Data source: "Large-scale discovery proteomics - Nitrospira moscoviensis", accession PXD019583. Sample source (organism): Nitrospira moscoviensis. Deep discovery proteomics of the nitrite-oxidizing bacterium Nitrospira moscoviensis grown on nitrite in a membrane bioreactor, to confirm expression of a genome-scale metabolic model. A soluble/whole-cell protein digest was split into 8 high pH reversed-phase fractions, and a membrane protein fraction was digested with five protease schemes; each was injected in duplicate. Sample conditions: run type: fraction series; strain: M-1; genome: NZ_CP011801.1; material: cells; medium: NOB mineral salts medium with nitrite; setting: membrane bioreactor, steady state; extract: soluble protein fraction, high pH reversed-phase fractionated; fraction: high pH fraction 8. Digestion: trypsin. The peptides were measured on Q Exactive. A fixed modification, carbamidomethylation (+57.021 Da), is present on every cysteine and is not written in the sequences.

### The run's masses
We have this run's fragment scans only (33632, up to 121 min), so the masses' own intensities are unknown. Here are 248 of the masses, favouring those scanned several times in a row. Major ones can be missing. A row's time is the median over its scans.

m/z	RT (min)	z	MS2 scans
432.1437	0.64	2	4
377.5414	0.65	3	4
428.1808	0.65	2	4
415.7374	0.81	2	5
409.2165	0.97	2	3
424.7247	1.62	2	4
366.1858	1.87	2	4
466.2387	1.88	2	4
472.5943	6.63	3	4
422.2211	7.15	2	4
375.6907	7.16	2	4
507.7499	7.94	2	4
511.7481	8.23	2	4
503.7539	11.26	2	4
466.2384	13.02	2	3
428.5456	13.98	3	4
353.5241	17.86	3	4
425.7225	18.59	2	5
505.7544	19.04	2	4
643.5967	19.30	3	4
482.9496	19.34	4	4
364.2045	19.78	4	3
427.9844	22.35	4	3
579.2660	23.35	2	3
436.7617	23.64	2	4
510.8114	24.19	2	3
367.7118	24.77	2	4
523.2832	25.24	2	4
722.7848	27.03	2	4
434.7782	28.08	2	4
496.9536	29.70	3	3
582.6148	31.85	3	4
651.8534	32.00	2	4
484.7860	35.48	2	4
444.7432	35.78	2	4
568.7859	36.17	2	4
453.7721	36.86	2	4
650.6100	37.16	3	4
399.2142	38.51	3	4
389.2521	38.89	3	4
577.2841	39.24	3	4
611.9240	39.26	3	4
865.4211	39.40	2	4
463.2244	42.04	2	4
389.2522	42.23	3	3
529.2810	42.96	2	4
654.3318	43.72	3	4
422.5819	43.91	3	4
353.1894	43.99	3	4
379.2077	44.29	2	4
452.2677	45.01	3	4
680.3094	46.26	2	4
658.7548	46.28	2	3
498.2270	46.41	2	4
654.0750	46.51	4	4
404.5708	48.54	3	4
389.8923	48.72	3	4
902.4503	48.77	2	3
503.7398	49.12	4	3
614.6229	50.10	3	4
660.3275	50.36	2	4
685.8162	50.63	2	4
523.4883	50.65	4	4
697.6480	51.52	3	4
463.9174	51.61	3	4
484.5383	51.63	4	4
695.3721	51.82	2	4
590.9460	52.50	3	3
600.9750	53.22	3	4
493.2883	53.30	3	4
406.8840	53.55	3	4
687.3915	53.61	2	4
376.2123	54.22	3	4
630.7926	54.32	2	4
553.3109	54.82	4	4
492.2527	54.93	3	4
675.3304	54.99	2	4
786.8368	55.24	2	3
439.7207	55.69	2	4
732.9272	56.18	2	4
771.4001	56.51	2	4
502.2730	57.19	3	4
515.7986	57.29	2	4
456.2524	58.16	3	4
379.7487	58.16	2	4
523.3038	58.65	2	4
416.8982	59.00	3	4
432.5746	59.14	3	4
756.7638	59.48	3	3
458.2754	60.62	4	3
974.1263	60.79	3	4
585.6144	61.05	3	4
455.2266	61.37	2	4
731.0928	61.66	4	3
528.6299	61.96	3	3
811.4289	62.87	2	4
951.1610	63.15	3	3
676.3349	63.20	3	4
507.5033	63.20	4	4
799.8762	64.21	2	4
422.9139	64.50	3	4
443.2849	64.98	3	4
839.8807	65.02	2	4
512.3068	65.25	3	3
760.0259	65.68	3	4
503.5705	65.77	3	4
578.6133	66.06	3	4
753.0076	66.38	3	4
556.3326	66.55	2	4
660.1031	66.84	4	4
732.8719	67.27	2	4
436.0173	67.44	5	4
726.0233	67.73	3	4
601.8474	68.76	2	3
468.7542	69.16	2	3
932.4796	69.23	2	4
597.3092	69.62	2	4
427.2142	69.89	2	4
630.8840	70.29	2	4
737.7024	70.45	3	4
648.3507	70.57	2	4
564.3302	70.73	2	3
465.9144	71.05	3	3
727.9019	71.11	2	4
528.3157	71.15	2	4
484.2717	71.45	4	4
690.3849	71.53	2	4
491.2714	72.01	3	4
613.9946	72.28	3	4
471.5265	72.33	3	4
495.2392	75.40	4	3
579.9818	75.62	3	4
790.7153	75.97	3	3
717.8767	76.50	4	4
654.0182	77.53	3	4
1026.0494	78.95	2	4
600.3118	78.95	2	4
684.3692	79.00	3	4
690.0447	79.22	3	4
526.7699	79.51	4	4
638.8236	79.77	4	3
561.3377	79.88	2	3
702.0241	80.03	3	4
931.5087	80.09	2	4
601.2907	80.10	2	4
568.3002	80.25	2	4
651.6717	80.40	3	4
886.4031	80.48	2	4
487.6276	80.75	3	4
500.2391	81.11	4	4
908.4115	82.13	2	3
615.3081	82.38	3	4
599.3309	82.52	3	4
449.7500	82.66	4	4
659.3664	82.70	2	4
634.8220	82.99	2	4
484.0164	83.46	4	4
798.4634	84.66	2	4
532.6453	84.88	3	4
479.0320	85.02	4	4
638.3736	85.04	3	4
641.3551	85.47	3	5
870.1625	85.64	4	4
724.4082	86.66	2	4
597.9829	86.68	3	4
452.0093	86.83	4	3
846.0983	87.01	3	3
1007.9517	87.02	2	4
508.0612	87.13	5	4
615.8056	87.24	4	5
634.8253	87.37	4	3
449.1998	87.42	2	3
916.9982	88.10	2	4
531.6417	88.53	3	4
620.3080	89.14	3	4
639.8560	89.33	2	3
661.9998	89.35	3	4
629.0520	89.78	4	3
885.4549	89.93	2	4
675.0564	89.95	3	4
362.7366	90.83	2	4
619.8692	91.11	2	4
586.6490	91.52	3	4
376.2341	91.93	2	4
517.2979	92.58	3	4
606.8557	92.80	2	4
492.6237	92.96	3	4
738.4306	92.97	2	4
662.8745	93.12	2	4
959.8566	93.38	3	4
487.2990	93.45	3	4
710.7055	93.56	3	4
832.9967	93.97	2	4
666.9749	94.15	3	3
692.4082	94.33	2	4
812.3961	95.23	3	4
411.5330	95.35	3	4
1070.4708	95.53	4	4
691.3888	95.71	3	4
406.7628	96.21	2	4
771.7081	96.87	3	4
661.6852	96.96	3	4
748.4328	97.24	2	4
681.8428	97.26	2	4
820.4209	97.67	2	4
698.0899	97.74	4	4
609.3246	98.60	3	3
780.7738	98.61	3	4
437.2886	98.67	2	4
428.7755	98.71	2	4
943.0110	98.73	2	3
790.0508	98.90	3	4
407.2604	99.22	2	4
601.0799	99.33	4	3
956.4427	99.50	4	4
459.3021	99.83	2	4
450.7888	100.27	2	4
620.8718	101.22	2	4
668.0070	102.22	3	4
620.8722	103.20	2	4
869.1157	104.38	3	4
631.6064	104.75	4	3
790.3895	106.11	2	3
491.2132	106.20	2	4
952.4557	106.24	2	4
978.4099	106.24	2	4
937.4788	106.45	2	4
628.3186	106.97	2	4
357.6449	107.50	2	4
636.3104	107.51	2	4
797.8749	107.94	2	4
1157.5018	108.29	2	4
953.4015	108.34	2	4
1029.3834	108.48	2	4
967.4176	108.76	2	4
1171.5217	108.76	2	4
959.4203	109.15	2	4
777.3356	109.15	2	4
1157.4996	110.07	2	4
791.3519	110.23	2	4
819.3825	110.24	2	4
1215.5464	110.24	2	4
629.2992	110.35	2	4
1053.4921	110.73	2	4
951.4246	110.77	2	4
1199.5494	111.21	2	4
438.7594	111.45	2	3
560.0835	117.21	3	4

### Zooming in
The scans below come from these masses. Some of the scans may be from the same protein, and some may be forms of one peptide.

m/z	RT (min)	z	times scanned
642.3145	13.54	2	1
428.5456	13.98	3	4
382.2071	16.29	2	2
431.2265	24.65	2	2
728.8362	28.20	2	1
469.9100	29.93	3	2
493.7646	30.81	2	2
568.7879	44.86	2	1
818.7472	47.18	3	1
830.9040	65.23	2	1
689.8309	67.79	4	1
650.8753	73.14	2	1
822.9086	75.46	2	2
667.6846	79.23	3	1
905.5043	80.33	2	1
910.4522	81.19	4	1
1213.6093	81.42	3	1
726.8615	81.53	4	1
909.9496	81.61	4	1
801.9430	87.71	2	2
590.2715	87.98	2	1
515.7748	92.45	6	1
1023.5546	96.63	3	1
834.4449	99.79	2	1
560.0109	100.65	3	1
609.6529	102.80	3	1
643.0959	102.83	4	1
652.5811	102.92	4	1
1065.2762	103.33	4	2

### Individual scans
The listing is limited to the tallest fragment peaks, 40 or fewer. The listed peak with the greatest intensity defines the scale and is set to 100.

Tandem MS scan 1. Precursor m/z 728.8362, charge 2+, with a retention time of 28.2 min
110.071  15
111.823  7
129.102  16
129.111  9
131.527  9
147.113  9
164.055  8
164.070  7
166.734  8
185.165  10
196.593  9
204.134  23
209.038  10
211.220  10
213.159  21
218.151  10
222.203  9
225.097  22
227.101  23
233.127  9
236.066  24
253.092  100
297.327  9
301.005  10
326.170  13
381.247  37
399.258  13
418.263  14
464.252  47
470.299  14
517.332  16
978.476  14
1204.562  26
Proposed peptide: DHPEVVNSDPYGK
Match confidence: good
Source protein: Glycine cleavage system H protein (gcvH, A0A0K2GBJ0)
Ion assignments:
  253.092 b2
  464.252 y4
  1204.562 y11
  227.101 internal PE
  204.134 y2
  225.097 a2
  129.102 y1-H2O
  110.071 imm. H
  978.476 y9
  326.170 internal PEV
  147.113 y1

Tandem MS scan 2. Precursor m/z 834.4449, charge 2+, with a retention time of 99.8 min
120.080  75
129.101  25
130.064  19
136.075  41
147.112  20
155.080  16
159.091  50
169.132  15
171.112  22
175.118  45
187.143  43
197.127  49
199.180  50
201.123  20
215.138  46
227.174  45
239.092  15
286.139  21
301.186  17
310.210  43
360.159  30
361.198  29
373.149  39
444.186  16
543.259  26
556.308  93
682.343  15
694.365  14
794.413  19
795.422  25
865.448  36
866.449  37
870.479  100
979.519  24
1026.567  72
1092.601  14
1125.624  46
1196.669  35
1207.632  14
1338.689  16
Proposed peptide: VADWAVGVPLGLEWR
Match confidence: firm
Source protein: Type II secretion system protein GspN (NITMOv2_2112, A0A0K2GCE7)
Ion assignments:
  870.479 y7
  1026.567 y9
  159.091 imm. W
  1125.624 y10
  175.118 y1
  310.210 internal VPL
  373.149 internal ADW
  1196.669 y11
  361.198 y2
  543.259 b5
  171.112 b2
  286.139 b3
  444.186 internal ADWA

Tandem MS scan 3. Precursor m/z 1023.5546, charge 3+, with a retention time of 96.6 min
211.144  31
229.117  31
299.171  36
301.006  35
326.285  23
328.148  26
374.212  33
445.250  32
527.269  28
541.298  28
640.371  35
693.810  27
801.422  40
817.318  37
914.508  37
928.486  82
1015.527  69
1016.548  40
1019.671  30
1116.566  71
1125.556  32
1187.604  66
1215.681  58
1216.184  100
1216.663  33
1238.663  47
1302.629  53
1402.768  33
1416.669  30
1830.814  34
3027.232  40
Proposed peptide: VIGQELPGAPHEVLLVLDATSGQNALAQAR as its M+1 isotope
Match confidence: good
Source protein: Signal recognition particle receptor FtsY (ftsY, A0A0K2GIP2)
Ion assignments:
  928.486 y9
  1116.566 y11
  1015.527 y10
  1187.604 y12
  1302.629 y13
  299.171 internal IGQ
  374.212 y3
  445.250 y4
  541.298 y5-NH3

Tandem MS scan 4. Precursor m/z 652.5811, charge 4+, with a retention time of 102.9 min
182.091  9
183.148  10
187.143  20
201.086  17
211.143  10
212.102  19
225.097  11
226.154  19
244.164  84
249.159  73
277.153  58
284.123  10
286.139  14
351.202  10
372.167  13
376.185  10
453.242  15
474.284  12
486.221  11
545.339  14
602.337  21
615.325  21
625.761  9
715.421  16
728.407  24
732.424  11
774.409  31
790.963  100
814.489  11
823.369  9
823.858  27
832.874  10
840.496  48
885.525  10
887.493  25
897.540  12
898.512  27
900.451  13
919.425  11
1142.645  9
Proposed peptide: QATIGISHFAQDALGDIVFLDLPK and a calcium ion in place of two protons (+37.947 Da), position not fixed by the fragments
Match confidence: tentative
Source protein: Glycine cleavage system H protein (gcvH, A0A0K2GBJ0), if the peptide is right
Ion assignments:
  244.164 y2
  823.858 b16-NH3 2+
  226.154 y2-H2O
  453.242 b5-H2O
  900.451 y16 2+
  372.167 internal SHF
  732.424 y6
  284.123 b3-NH3
  376.185 internal FLD
  182.091 b2-H2O
  823.369 b16-H2O 2+

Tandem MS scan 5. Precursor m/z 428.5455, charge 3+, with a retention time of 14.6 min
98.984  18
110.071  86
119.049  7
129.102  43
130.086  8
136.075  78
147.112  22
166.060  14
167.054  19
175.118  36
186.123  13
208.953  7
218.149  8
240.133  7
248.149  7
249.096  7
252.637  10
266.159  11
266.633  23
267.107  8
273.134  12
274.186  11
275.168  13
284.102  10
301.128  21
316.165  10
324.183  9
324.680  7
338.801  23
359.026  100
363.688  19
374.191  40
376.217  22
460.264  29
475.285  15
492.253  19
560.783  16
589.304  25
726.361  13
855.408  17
Proposed peptide: YHKEHEWVR
Match confidence: firm
Source protein: Glycine cleavage system H protein (gcvH, A0A0K2GBJ0)
Ion assignments:
  110.071 imm. H
  136.075 imm. Y
  374.191 y8 3+
  175.118 y1
  460.264 y3
  589.304 y4
  301.128 b2
  363.688 y5 2+
  492.253 y7 2+
  855.408 y6
  560.783 y8 2+
  726.361 y5
  273.134 a2
  266.159 internal HK
  274.186 y2
  267.107 internal EH
  249.096 internal EH-H2O

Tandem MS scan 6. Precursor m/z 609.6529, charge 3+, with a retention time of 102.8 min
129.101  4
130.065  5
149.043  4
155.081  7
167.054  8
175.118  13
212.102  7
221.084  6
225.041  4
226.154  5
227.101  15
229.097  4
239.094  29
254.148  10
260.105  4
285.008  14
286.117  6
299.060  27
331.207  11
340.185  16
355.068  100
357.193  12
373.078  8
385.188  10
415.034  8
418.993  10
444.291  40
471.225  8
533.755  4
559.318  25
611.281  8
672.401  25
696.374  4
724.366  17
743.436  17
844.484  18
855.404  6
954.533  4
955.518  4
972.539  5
Proposed peptide: MPGVPELMQTALDLGVR
Match confidence: firm
Source protein: Peroxiredoxin family protein (NITMOv2_4518, A0A0K2GJU5)
Ion assignments:
  444.291 y4
  672.401 y6
  559.318 y5
  844.484 y8
  743.436 y7
  724.366 b7
  340.185 internal PEL
  227.101 internal PE
  175.118 y1
  357.193 a4
  331.207 y3
  385.188 b4
  254.148 internal PGV
  611.281 b6
  471.225 internal PELM
  155.081 internal PG
  855.404 b8
  286.117 b3
  972.539 y9
  954.533 y9-H2O
  955.518 y9-NH3
  229.097 b2
  696.374 a7
  260.105 internal MQ

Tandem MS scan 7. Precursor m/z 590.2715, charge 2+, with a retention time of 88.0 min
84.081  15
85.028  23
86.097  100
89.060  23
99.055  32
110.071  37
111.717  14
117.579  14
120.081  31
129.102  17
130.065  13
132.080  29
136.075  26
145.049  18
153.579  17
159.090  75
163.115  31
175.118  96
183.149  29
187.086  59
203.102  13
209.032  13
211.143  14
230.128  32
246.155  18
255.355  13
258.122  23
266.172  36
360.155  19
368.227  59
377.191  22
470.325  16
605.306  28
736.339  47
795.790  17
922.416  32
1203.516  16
Proposed peptide: AWWMIDMAR
Match confidence: firm
Source protein: Putative Carboxylesterase (NITMOv2_4850, A0A0K2GJT7)
Ion assignments:
  86.097 imm. L/I
  175.118 y1
  159.090 imm. W
  736.339 y6
  230.128 a2
  922.416 y7
  605.306 y5
  258.122 b2
  377.191 y3
  360.155 internal MID
  246.155 y2

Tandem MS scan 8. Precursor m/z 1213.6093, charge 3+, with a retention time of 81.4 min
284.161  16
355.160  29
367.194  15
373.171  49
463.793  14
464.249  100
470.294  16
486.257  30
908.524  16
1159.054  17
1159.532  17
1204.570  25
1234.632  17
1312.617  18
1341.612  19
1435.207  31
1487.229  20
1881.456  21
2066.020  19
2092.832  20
Proposed peptide: TTSTIYTPVSGTISSINTDLKDHPEVVNSDPYGK as its M+2 isotope
Match confidence: tentative
Source protein: Glycine cleavage system H protein (gcvH, A0A0K2GBJ0), if the peptide is right
Ion assignments:
  464.249 y4
  373.171 b4-H2O
  1435.207 y27 2+
  486.257 b5-H2O
  1204.570 y11
  284.161 internal PVS
  367.194 y3

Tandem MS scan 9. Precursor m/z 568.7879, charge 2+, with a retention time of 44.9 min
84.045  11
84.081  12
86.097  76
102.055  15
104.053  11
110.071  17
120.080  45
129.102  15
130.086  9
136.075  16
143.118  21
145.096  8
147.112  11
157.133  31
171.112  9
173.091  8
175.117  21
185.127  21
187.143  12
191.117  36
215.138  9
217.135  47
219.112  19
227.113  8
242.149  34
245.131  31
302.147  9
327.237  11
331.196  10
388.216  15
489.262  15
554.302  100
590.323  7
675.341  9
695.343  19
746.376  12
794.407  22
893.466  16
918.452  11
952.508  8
Proposed peptide: AFTAAWTGPSK
Match confidence: firm
Source protein: Type II secretion system protein GspN (NITMOv2_2112, A0A0K2GCE7)
Ion assignments:
  120.080 imm. F
  191.117 a2
  245.131 y5 2+
  219.112 b2
  388.216 y4
  489.262 y5
  129.102 y1-H2O
  84.081 imm. K-NH3
  746.376 y7
  147.112 y1
  918.452 y9
  331.196 y3
  130.086 y1-NH3
  675.341 y6
  302.147 b3-H2O

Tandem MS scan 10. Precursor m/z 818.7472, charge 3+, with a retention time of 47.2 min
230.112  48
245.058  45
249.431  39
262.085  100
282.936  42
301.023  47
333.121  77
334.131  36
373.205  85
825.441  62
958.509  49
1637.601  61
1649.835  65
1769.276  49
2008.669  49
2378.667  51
Proposed peptide: M[+15.9949]NATQIEPTATLAHLQESKPEK as its M+1 isotope
Match confidence: tentative
Source protein: Peroxiredoxin family protein (NITMOv2_4518, A0A0K2GJU5), if the peptide is right
Ion assignments:
  262.085 b2
  373.205 y3
  333.121 b3
  825.441 y15 2+
  958.509 y8
  230.112 internal TQ
  245.058 b2-NH3

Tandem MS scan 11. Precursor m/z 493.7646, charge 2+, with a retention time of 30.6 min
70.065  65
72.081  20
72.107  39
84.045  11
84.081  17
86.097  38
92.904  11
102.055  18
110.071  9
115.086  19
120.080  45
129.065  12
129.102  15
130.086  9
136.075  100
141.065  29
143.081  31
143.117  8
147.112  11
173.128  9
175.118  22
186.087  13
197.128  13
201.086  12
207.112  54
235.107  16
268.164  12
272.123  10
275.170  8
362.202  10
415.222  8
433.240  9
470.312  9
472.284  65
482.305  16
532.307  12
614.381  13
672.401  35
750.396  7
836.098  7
Proposed peptide: GGAESLPLSR
Match confidence: good
Source protein: Peroxiredoxin family protein (NITMOv2_4518, A0A0K2GJU5)
Ion assignments:
  70.065 imm. P
  472.284 y4
  86.097 imm. L/I
  672.401 y6
  175.118 y1
  102.055 imm. E
  186.087 b3
  84.045 imm. E-H2O

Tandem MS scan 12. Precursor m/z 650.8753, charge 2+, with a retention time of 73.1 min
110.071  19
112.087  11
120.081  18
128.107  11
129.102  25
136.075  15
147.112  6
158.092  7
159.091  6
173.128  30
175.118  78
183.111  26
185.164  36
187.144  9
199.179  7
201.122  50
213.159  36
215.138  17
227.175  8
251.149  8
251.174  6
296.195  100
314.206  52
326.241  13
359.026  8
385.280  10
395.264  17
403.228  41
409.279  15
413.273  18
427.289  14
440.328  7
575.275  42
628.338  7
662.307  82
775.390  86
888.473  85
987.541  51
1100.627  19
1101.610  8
Proposed peptide: VTIVLLSGDLDR
Match confidence: firm
Source protein: Peroxiredoxin family protein (NITMOv2_4518, A0A0K2GJU5)
Ion assignments:
  296.195 b3-H2O
  775.390 y7
  888.473 y8
  662.307 y6
  175.118 y1
  314.206 b3
  987.541 y9
  201.122 b2
  575.275 y5
  403.228 y3
  213.159 internal IV
  185.164 internal IV-CO
  173.128 a2
  183.111 b2-H2O
  1100.627 y10
  413.273 b4
  395.264 b4-H2O
  215.138 internal TI
  427.289 internal TIVL
  326.241 internal IVL
  112.087 imm. R-NH3
  385.280 a4
  187.144 internal TI-CO
  227.175 internal LL
  199.179 internal LL-CO
  158.092 y1-NH3

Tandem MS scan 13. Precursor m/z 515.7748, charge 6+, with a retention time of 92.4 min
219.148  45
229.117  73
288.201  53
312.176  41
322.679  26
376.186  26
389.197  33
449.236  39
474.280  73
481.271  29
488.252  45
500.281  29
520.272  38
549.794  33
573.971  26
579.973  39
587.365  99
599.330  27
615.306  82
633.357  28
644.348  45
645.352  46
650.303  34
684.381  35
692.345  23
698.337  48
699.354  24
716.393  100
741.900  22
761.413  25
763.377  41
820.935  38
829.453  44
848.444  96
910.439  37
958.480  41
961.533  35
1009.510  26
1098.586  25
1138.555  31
Proposed peptide: no peptide assigned

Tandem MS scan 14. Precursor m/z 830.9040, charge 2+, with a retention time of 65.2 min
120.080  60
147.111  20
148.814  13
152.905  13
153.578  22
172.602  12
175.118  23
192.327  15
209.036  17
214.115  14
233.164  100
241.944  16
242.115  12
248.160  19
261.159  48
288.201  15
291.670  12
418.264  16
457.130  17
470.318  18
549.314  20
Proposed peptide: FIACTTTM[+15.9949]GLMGITK
Match confidence: fair
Alternative assignments: FIACTTTMGLM[+15.9949]GITK (speculative)
Source protein: Peroxiredoxin family protein (NITMOv2_4518, A0A0K2GJU5)
Ion assignments (top candidate):
  233.164 a2
  120.080 imm. F
  261.159 b2
  147.111 y1
  248.160 y2
  418.264 y4

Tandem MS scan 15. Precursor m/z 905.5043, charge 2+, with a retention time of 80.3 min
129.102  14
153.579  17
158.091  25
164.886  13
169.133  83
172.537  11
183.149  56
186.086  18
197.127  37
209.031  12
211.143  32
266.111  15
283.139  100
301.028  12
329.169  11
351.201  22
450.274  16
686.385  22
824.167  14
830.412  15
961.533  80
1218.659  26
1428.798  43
Proposed peptide: NAPVPIGTVPIYQALEK
Match confidence: good
Source protein: Phosphomethylpyrimidine synthase (thiC, A0A0K2G9W3)
Ion assignments:
  283.139 b3
  169.133 internal PV-CO
  961.533 y8
  183.149 internal PI-CO
  1428.798 y13
  197.127 internal PV
  211.143 internal PI
  1218.659 y11
  158.091 a2
  686.385 internal PIYQAL
  186.086 b2
  266.111 b3-NH3
  129.102 y1-H2O

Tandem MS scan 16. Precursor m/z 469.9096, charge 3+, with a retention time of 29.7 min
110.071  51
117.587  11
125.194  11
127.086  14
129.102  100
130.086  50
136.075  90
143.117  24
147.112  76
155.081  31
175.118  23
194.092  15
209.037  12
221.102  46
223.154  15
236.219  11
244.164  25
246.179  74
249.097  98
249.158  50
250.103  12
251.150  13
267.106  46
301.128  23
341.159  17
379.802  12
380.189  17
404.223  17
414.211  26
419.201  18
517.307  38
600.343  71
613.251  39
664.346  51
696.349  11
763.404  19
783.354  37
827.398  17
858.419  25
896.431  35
Proposed peptide: EHLGLPDREDVK
Match confidence: good
Source protein: Phosphomethylpyrimidine synthase (thiC, A0A0K2G9W3)
Ion assignments:
  129.102 y1-H2O
  249.097 b2-H2O
  147.112 y1
  246.179 y2
  110.071 imm. H
  130.086 y1-NH3
  267.106 b2
  613.251 internal PDRED
  858.419 y7
  419.201 b4-H2O
  380.189 b3

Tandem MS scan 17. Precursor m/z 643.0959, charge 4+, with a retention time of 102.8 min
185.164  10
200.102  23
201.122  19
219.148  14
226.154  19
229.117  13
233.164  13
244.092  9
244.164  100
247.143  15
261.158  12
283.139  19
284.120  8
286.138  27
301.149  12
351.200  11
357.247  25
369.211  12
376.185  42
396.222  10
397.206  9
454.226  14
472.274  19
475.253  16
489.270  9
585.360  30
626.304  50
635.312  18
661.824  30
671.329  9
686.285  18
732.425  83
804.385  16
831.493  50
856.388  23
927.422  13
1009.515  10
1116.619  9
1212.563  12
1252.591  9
Proposed peptide: QATIGISHFAQDALGDIVFLDLPK
Match confidence: good
Source protein: Glycine cleavage system H protein (gcvH, A0A0K2GBJ0)
Ion assignments:
  244.164 y2
  732.425 y6
  626.304 b12-H2O 2+
  831.493 y7
  376.185 internal FLD
  661.824 b13-H2O 2+
  585.360 y5
  286.138 internal LGD
  357.247 y3
  200.102 b2
  472.274 y4
  226.154 y2-H2O
  283.139 b3-H2O
  201.122 internal IS
  635.312 b12 2+
  475.253 internal DIVF
  804.385 b16-H2O 2+
  247.143 internal VF
  219.148 internal VF-CO
  454.226 b5-NH3
  233.164 internal FL-CO
  229.117 internal DI
  301.149 b3
  261.158 internal FL
  396.222 b4-H2O
  397.206 b4-NH3
  489.270 internal FLDL
  1252.591 b12-NH3
  1116.619 y10
  244.092 internal QD
  284.120 b3-NH3

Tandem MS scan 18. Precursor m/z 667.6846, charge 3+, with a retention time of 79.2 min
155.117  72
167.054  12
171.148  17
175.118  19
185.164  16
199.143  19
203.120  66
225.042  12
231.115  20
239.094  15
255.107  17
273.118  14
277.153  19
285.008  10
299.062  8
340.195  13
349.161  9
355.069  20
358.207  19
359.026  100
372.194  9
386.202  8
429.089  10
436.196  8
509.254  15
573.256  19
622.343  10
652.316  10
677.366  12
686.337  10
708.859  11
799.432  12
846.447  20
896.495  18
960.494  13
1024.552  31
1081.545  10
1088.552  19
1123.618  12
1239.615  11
Proposed peptide: AGSGIVVLSASMQLLHM[+15.9949]NR as its M+1 isotope
Match confidence: firm
Source protein: HTH luxR-type domain-containing protein (NITMOv2_3419, A0A0K2GFT1)
Ion assignments:
  358.207 a5
  175.118 y1
  573.256 y4
  255.107 b4-H2O
  509.254 y4-CH4SO
  273.118 b4
  799.432 y6
  1239.615 y11-CH4SO
  708.859 y12 2+
  686.337 y5
  622.343 y5-CH4SO
  652.316 y11 2+
  436.196 y3
  386.202 b5

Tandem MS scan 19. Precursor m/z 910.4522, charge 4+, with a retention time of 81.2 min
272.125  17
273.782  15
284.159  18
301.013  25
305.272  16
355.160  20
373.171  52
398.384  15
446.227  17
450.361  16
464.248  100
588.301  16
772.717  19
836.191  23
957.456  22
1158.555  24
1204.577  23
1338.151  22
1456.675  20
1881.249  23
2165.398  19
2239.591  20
Proposed peptide: TTSTIYTPVSGTISSINTDLKDHPEVVNSDPYGK as its M+2 isotope
Match confidence: tentative
Alternative assignments: TTSTIYTPVSGTISSIN[+0.9840]TDLKDHPEVVNSDPYGK as its M+1 isotope (speculative)
Source protein: Glycine cleavage system H protein (gcvH, A0A0K2GBJ0), if the peptide is right
Ion assignments (top candidate):
  464.248 y4
  373.171 b4-H2O
  1204.577 y11
  957.456 y17 2+
  1456.675 y13
  284.159 internal PVS
  272.125 b3-H2O

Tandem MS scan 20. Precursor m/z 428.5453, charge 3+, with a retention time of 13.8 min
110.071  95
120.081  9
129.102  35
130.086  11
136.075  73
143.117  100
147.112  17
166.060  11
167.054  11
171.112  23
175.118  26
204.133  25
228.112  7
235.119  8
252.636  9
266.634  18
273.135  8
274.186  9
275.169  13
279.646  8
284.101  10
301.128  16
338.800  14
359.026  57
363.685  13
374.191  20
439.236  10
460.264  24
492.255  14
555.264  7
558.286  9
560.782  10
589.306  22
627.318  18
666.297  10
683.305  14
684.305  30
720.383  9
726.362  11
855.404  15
Same precursor as scan 5. Shared peaks include that scan's y3, y4, y5, y5 2+, y6, y7 2+, y8 2+ and y8 3+.
Proposed peptide: YHKEHEWVR
Match confidence: firm
Source protein: Glycine cleavage system H protein (gcvH, A0A0K2GBJ0)
Ion assignments:
  110.071 imm. H
  136.075 imm. Y
  175.118 y1
  460.264 y3
  589.306 y4
  374.191 y8 3+
  301.128 b2
  855.404 y6
  492.255 y7 2+
  363.685 y5 2+
  726.362 y5
  560.782 y8 2+
  274.186 y2
  273.135 a2
  555.264 b8 2+

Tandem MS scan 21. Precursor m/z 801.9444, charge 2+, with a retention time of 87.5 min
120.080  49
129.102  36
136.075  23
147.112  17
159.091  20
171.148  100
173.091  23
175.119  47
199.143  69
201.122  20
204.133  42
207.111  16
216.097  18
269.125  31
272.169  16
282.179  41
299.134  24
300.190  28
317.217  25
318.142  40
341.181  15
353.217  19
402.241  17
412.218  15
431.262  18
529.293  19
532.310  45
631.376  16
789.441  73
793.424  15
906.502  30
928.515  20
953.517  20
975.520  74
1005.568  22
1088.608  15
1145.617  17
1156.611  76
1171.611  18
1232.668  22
Proposed peptide: VVTASGIWGTVTNLGK
Match confidence: firm
Source protein: Sec translocon accessory complex subunit YajC (yajC, A0A0K2GGF7)
Ion assignments:
  171.148 a2
  975.520 y9
  789.441 y8
  199.143 b2
  532.310 y5
  204.133 y2
  282.179 b3-H2O
  129.102 y1-H2O
  300.190 b3
  317.217 y3
  173.091 internal TA
  1232.668 y12
  201.122 internal VT
  159.091 imm. W
  353.217 b4-H2O
  216.097 internal TN
  431.262 y4
  147.112 y1
  1145.617 y11
  631.376 y6
  793.424 p-NH3 2+
  1088.608 y10

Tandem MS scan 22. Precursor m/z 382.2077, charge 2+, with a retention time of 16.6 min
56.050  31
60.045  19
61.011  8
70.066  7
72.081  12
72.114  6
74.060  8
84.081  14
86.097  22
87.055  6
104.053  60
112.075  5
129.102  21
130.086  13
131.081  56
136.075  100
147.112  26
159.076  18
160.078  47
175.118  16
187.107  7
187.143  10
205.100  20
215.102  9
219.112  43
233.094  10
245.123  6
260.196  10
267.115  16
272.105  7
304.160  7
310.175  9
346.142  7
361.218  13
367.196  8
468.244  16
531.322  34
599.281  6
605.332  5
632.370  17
Proposed peptide: MTGIVSR
Match confidence: firm
Source protein: Phosphomethylpyrimidine synthase (thiC, A0A0K2G9W3)
Ion assignments:
  104.053 imm. M
  531.322 y5
  86.097 imm. L/I
  205.100 a2
  60.045 imm. S
  632.370 y6
  175.118 y1
  361.218 y3
  72.081 imm. V
  233.094 b2
  74.060 imm. T
  272.105 b3-H2O
  245.123 y2-NH3

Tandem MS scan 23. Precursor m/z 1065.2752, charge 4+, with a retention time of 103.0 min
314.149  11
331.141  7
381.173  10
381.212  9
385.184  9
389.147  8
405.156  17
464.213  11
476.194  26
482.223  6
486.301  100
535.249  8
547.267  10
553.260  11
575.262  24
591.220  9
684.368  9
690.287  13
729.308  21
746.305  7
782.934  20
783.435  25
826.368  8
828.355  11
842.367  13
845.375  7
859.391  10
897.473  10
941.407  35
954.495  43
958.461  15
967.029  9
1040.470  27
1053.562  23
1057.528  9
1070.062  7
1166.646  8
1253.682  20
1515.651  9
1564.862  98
Proposed peptide: no confident match

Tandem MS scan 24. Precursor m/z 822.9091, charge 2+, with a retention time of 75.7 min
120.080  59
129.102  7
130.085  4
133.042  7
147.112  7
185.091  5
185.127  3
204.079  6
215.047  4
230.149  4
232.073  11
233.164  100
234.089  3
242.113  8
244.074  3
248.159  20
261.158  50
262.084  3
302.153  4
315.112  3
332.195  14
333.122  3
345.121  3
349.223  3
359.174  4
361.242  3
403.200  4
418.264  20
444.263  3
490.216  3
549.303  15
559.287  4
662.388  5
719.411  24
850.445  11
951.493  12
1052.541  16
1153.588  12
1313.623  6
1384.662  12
Proposed peptide: FIACTTTMGLMGITK
Match confidence: firm
Source protein: Peroxiredoxin family protein (NITMOv2_4518, A0A0K2GJU5)
Ion assignments:
  233.164 a2
  120.080 imm. F
  261.158 b2
  719.411 y7
  418.264 y4
  248.159 y2
  1052.541 y10
  549.303 y5
  332.195 b3
  1384.662 y13
  1153.588 y11
  951.493 y9
  850.445 y8
  232.073 internal AC
  133.042 imm. C(cam)
  129.102 y1-H2O
  147.112 y1
  204.079 internal AC-CO
  1313.623 y12
  662.388 y6
  302.153 internal MGL
  359.174 internal GLMG
  403.200 internal TMGL
  230.149 y2-H2O
  130.085 y1-NH3
  234.089 internal CT-CO
  361.242 y3
  262.084 internal CT
  315.112 internal ACT-H2O
  244.074 internal CT-H2O
  185.127 internal IA
  333.122 internal ACT

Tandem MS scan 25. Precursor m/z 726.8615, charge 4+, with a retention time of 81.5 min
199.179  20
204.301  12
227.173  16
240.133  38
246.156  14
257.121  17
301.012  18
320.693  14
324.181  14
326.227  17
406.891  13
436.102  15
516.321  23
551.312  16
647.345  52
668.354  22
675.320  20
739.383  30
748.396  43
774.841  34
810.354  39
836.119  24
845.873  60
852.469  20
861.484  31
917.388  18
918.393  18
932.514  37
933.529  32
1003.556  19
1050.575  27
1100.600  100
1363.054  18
Proposed peptide: NGHGGGTAQHPGFSWGAAIPAAITPEFVR as its M+1 isotope
Match confidence: good
Source protein: Phosphomethylpyrimidine synthase (thiC, A0A0K2G9W3)
Ion assignments:
  1100.600 y10
  845.873 b18 2+
  647.345 y5
  748.396 y6
  810.354 b17 2+
  240.133 internal PAA
  932.514 y8
  774.841 b16 2+
  861.484 y7
  1003.556 y9
  918.393 b10 isotope
  917.388 b10
  324.181 y5 2+

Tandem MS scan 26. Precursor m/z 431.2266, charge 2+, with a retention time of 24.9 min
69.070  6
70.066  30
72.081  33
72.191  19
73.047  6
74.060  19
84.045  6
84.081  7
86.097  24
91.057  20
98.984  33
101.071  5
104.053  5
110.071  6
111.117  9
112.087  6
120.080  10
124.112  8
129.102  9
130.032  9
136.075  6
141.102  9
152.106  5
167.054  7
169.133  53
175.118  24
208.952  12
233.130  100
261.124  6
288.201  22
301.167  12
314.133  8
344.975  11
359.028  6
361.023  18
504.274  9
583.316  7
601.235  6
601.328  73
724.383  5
Proposed peptide: M[+15.9949]IPSELR
Match confidence: firm
Source protein: Glycine cleavage system H protein (gcvH, A0A0K2GBJ0)
Ion assignments:
  233.130 a2
  601.328 y5
  70.066 imm. P
  86.097 imm. L/I
  175.118 y1
  288.201 y2
  301.167 y5 2+
  504.274 y4
  314.133 internal PSE
  583.316 y5-H2O
  112.087 imm. R-NH3
  261.124 b2
  84.045 imm. E-H2O
  104.053 imm. M

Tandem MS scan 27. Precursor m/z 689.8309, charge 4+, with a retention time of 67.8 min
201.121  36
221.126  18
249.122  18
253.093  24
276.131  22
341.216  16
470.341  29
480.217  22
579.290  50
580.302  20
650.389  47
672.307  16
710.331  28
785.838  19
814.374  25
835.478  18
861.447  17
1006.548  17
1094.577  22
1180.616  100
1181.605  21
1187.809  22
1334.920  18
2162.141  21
Proposed peptide: HDVQVMIEGPGHVPMHMIQVNMEK
Match confidence: good
Source protein: Phosphomethylpyrimidine synthase (thiC, A0A0K2G9W3)
Ion assignments:
  579.290 b5
  710.331 b6
  814.374 b15 2+
  253.093 b2
  480.217 b4
  861.447 y7
  341.216 internal IQV

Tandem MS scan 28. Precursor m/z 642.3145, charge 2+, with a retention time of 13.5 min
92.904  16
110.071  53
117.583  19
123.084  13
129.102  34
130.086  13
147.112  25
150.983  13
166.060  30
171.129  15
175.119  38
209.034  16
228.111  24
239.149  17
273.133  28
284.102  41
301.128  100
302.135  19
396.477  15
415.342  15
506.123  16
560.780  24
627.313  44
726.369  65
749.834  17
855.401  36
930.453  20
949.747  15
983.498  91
Same neutral mass as scan 5, in a different charge state. The peaks in common include that scan's b2, y1, y5, y6 and y8 2+.
Proposed peptide: YHKEHEWVR
Match confidence: firm
Source protein: Glycine cleavage system H protein (gcvH, A0A0K2GBJ0)
Ion assignments:
  301.128 b2
  983.498 y7
  726.369 y5
  110.071 imm. H
  175.119 y1
  855.401 y6
  273.133 a2
  560.780 y8 2+

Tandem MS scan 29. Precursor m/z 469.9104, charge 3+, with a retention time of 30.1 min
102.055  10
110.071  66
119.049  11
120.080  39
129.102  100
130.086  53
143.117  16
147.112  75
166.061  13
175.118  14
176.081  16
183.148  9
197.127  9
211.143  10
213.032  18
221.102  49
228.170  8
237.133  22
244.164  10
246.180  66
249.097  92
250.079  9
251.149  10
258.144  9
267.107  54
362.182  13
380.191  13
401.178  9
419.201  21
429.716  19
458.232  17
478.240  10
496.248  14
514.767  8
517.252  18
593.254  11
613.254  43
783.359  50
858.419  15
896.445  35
The same precursor as scan 16 and at about the same time. The peaks in common include that scan's b2, b3, y1, y2 and y7.
Proposed peptide: EHLGLPDREDVK
Match confidence: good
Source protein: Phosphomethylpyrimidine synthase (thiC, A0A0K2G9W3)
Ion assignments:
  129.102 y1-H2O
  249.097 b2-H2O
  147.112 y1
  110.071 imm. H
  246.180 y2
  267.107 b2
  130.086 y1-NH3
  613.254 internal PDRED
  419.201 b4-H2O
  429.716 y7 2+
  858.419 y7
  380.191 b3
  362.182 b3-H2O
  102.055 a1
  251.149 internal HL
  211.143 internal LP
  183.148 internal LP-CO
  401.178 internal DRE
  514.767 y9 2+
  228.170 y2-H2O

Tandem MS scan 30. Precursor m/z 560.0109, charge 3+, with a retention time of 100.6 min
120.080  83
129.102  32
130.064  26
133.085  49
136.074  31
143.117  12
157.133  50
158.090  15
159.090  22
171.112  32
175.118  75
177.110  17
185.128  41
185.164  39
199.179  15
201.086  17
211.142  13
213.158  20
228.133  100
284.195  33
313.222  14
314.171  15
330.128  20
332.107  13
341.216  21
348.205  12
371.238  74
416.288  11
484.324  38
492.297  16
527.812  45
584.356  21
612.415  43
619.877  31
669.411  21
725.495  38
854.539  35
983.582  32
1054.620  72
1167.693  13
Proposed peptide: GGILVAIAEELKIPVR
Match confidence: firm
Source protein: Signal recognition particle receptor FtsY (ftsY, A0A0K2GIP2)
Ion assignments:
  228.133 b3
  175.118 y1
  371.238 y3
  1054.620 y9
  157.133 internal AI-CO
  527.812 y9 2+
  612.415 y5
  185.128 internal AI
  185.164 internal LV-CO
  725.495 y6
  484.324 y4
  854.539 y7
  284.195 internal GIL
  983.582 y8
  171.112 internal GI
  619.877 y11 2+
  341.216 b4
  669.411 y12 2+
  584.356 y10 2+
  213.158 internal LV
  330.128 internal AEE
  201.086 internal AE
  492.297 y8 2+
  158.090 y1-NH3
  314.171 internal IAE
  313.222 a4
  211.142 internal IP
  1167.693 y10
  143.117 internal GI-CO

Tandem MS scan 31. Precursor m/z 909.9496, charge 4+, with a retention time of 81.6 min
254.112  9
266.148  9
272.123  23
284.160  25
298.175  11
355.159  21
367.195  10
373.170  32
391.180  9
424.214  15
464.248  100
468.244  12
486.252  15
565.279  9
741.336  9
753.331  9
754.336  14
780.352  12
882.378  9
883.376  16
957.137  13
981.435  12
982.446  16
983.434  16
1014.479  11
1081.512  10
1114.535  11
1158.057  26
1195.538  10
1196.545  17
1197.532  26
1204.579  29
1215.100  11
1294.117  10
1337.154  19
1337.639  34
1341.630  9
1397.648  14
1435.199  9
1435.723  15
Proposed peptide: TTSTIYTPVSGTISSINTDLKDHPEVVNSDPYGK
Match confidence: good
Source protein: Glycine cleavage system H protein (gcvH, A0A0K2GBJ0)
Ion assignments:
  464.248 y4
  373.170 b4-H2O
  1204.579 y11
  1158.057 y21 2+
  284.160 internal PVS
  272.123 b3-H2O
  1337.154 y25 2+
  486.252 b5-H2O
  957.137 y27 3+
  780.352 y7
  1114.535 y20 2+
  1014.479 y18 2+
  298.175 internal TPV
  367.195 y3
  1341.630 y12
  1435.199 y27 2+
  266.148 internal PVS-H2O
  391.180 b4
Apparently also in the isolation window: SMTTSLDVVEGMQFDR, 2+, precursor 908.41. Ions: y6 753.331, y7 882.378, y8 981.435, y10 1195.538

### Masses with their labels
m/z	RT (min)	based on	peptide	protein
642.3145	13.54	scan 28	YHKEHEWVR	gcvH
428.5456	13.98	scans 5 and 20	YHKEHEWVR	gcvH
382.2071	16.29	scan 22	MTGIVSR	thiC
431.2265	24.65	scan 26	M[+15.9949]IPSELR	gcvH
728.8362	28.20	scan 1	DHPEVVNSDPYGK	gcvH
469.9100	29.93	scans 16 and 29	EHLGLPDREDVK	thiC
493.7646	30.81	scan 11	GGAESLPLSR	Peroxiredoxin family protein (A0A0K2GJU5)
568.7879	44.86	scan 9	AFTAAWTGPSK	Type II secretion system protein GspN (A0A0K2GCE7)
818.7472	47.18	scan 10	M[+15.9949]NATQIEPTATLAHLQESKPEK as its M+1 isotope (uncertain)	Peroxiredoxin family protein (A0A0K2GJU5), if the peptide is right
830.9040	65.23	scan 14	FIACTTTM[+15.9949]GLMGITK (site uncertain)	Peroxiredoxin family protein (A0A0K2GJU5)
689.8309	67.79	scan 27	HDVQVMIEGPGHVPMHMIQVNMEK	thiC
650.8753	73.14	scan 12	VTIVLLSGDLDR	Peroxiredoxin family protein (A0A0K2GJU5)
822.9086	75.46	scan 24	FIACTTTMGLMGITK	Peroxiredoxin family protein (A0A0K2GJU5)
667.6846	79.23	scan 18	AGSGIVVLSASMQLLHM[+15.9949]NR as its M+1 isotope	HTH luxR-type domain-containing protein (A0A0K2GFT1)
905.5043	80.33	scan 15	NAPVPIGTVPIYQALEK	thiC
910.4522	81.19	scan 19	TTSTIYTPVSGTISSINTDLKDHPEVVNSDPYGK as its M+2 isotope (only a guess)	gcvH, if the peptide is right
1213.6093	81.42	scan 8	TTSTIYTPVSGTISSINTDLKDHPEVVNSDPYGK as its M+2 isotope (uncertain)	gcvH, if the peptide is right
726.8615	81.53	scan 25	NGHGGGTAQHPGFSWGAAIPAAITPEFVR as its M+1 isotope	thiC
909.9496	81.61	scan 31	TTSTIYTPVSGTISSINTDLKDHPEVVNSDPYGK	gcvH
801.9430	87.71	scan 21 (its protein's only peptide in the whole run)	VVTASGIWGTVTNLGK	yajC (rests on one peptide)
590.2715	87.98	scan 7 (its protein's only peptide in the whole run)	AWWMIDMAR	Putative Carboxylesterase (A0A0K2GJT7) (rests on one peptide)
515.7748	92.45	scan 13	unknown	-
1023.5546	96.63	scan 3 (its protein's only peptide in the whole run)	VIGQELPGAPHEVLLVLDATSGQNALAQAR as its M+1 isotope	ftsY (rests on one peptide)
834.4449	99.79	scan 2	VADWAVGVPLGLEWR	Type II secretion system protein GspN (A0A0K2GCE7)
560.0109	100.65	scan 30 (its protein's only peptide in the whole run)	GGILVAIAEELKIPVR	ftsY (rests on one peptide)
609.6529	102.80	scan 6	MPGVPELMQTALDLGVR	Peroxiredoxin family protein (A0A0K2GJU5)
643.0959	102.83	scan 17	QATIGISHFAQDALGDIVFLDLPK	gcvH
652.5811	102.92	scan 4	QATIGISHFAQDALGDIVFLDLPK + a calcium ion in place of two protons (+37.947 Da) (site open) (only a guess)	gcvH, if the peptide is right
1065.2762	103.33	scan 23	unknown	-

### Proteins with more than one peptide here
- Scans 1, 5, 17, 20, 26, 28 and 31: 5 peptides of Glycine cleavage system H protein (gcvH, A0A0K2GBJ0). These scans cover residues 1-16, 21-44 and 63-96 of its 129 residues. Scans 4, 8 and 19 may belong here too.
- Scans 2 and 9: 2 peptides of Type II secretion system protein GspN (NITMOv2_2112, A0A0K2GCE7). These scans cover residues 2-12 and 56-70 of its 296 residues.
- Scans 3 and 30: 2 peptides of Signal recognition particle receptor FtsY (ftsY, A0A0K2GIP2). These scans cover residues 214-243 and 265-280 of its 311 residues.
- Scans 6, 11, 12, 14 and 24: 4 peptides of Peroxiredoxin family protein (NITMOv2_4518, A0A0K2GJU5). These scans cover residues 23-34, 87-96 and 116-147 of its 176 residues. Scan 10 may belong here too.
- Scans 15, 16, 22, 25, 27 and 29: 5 peptides of Phosphomethylpyrimidine synthase (thiC, A0A0K2G9W3). These scans cover residues 179-207, 289-305, 351-357, 429-452 and 503-514 of its 635 residues.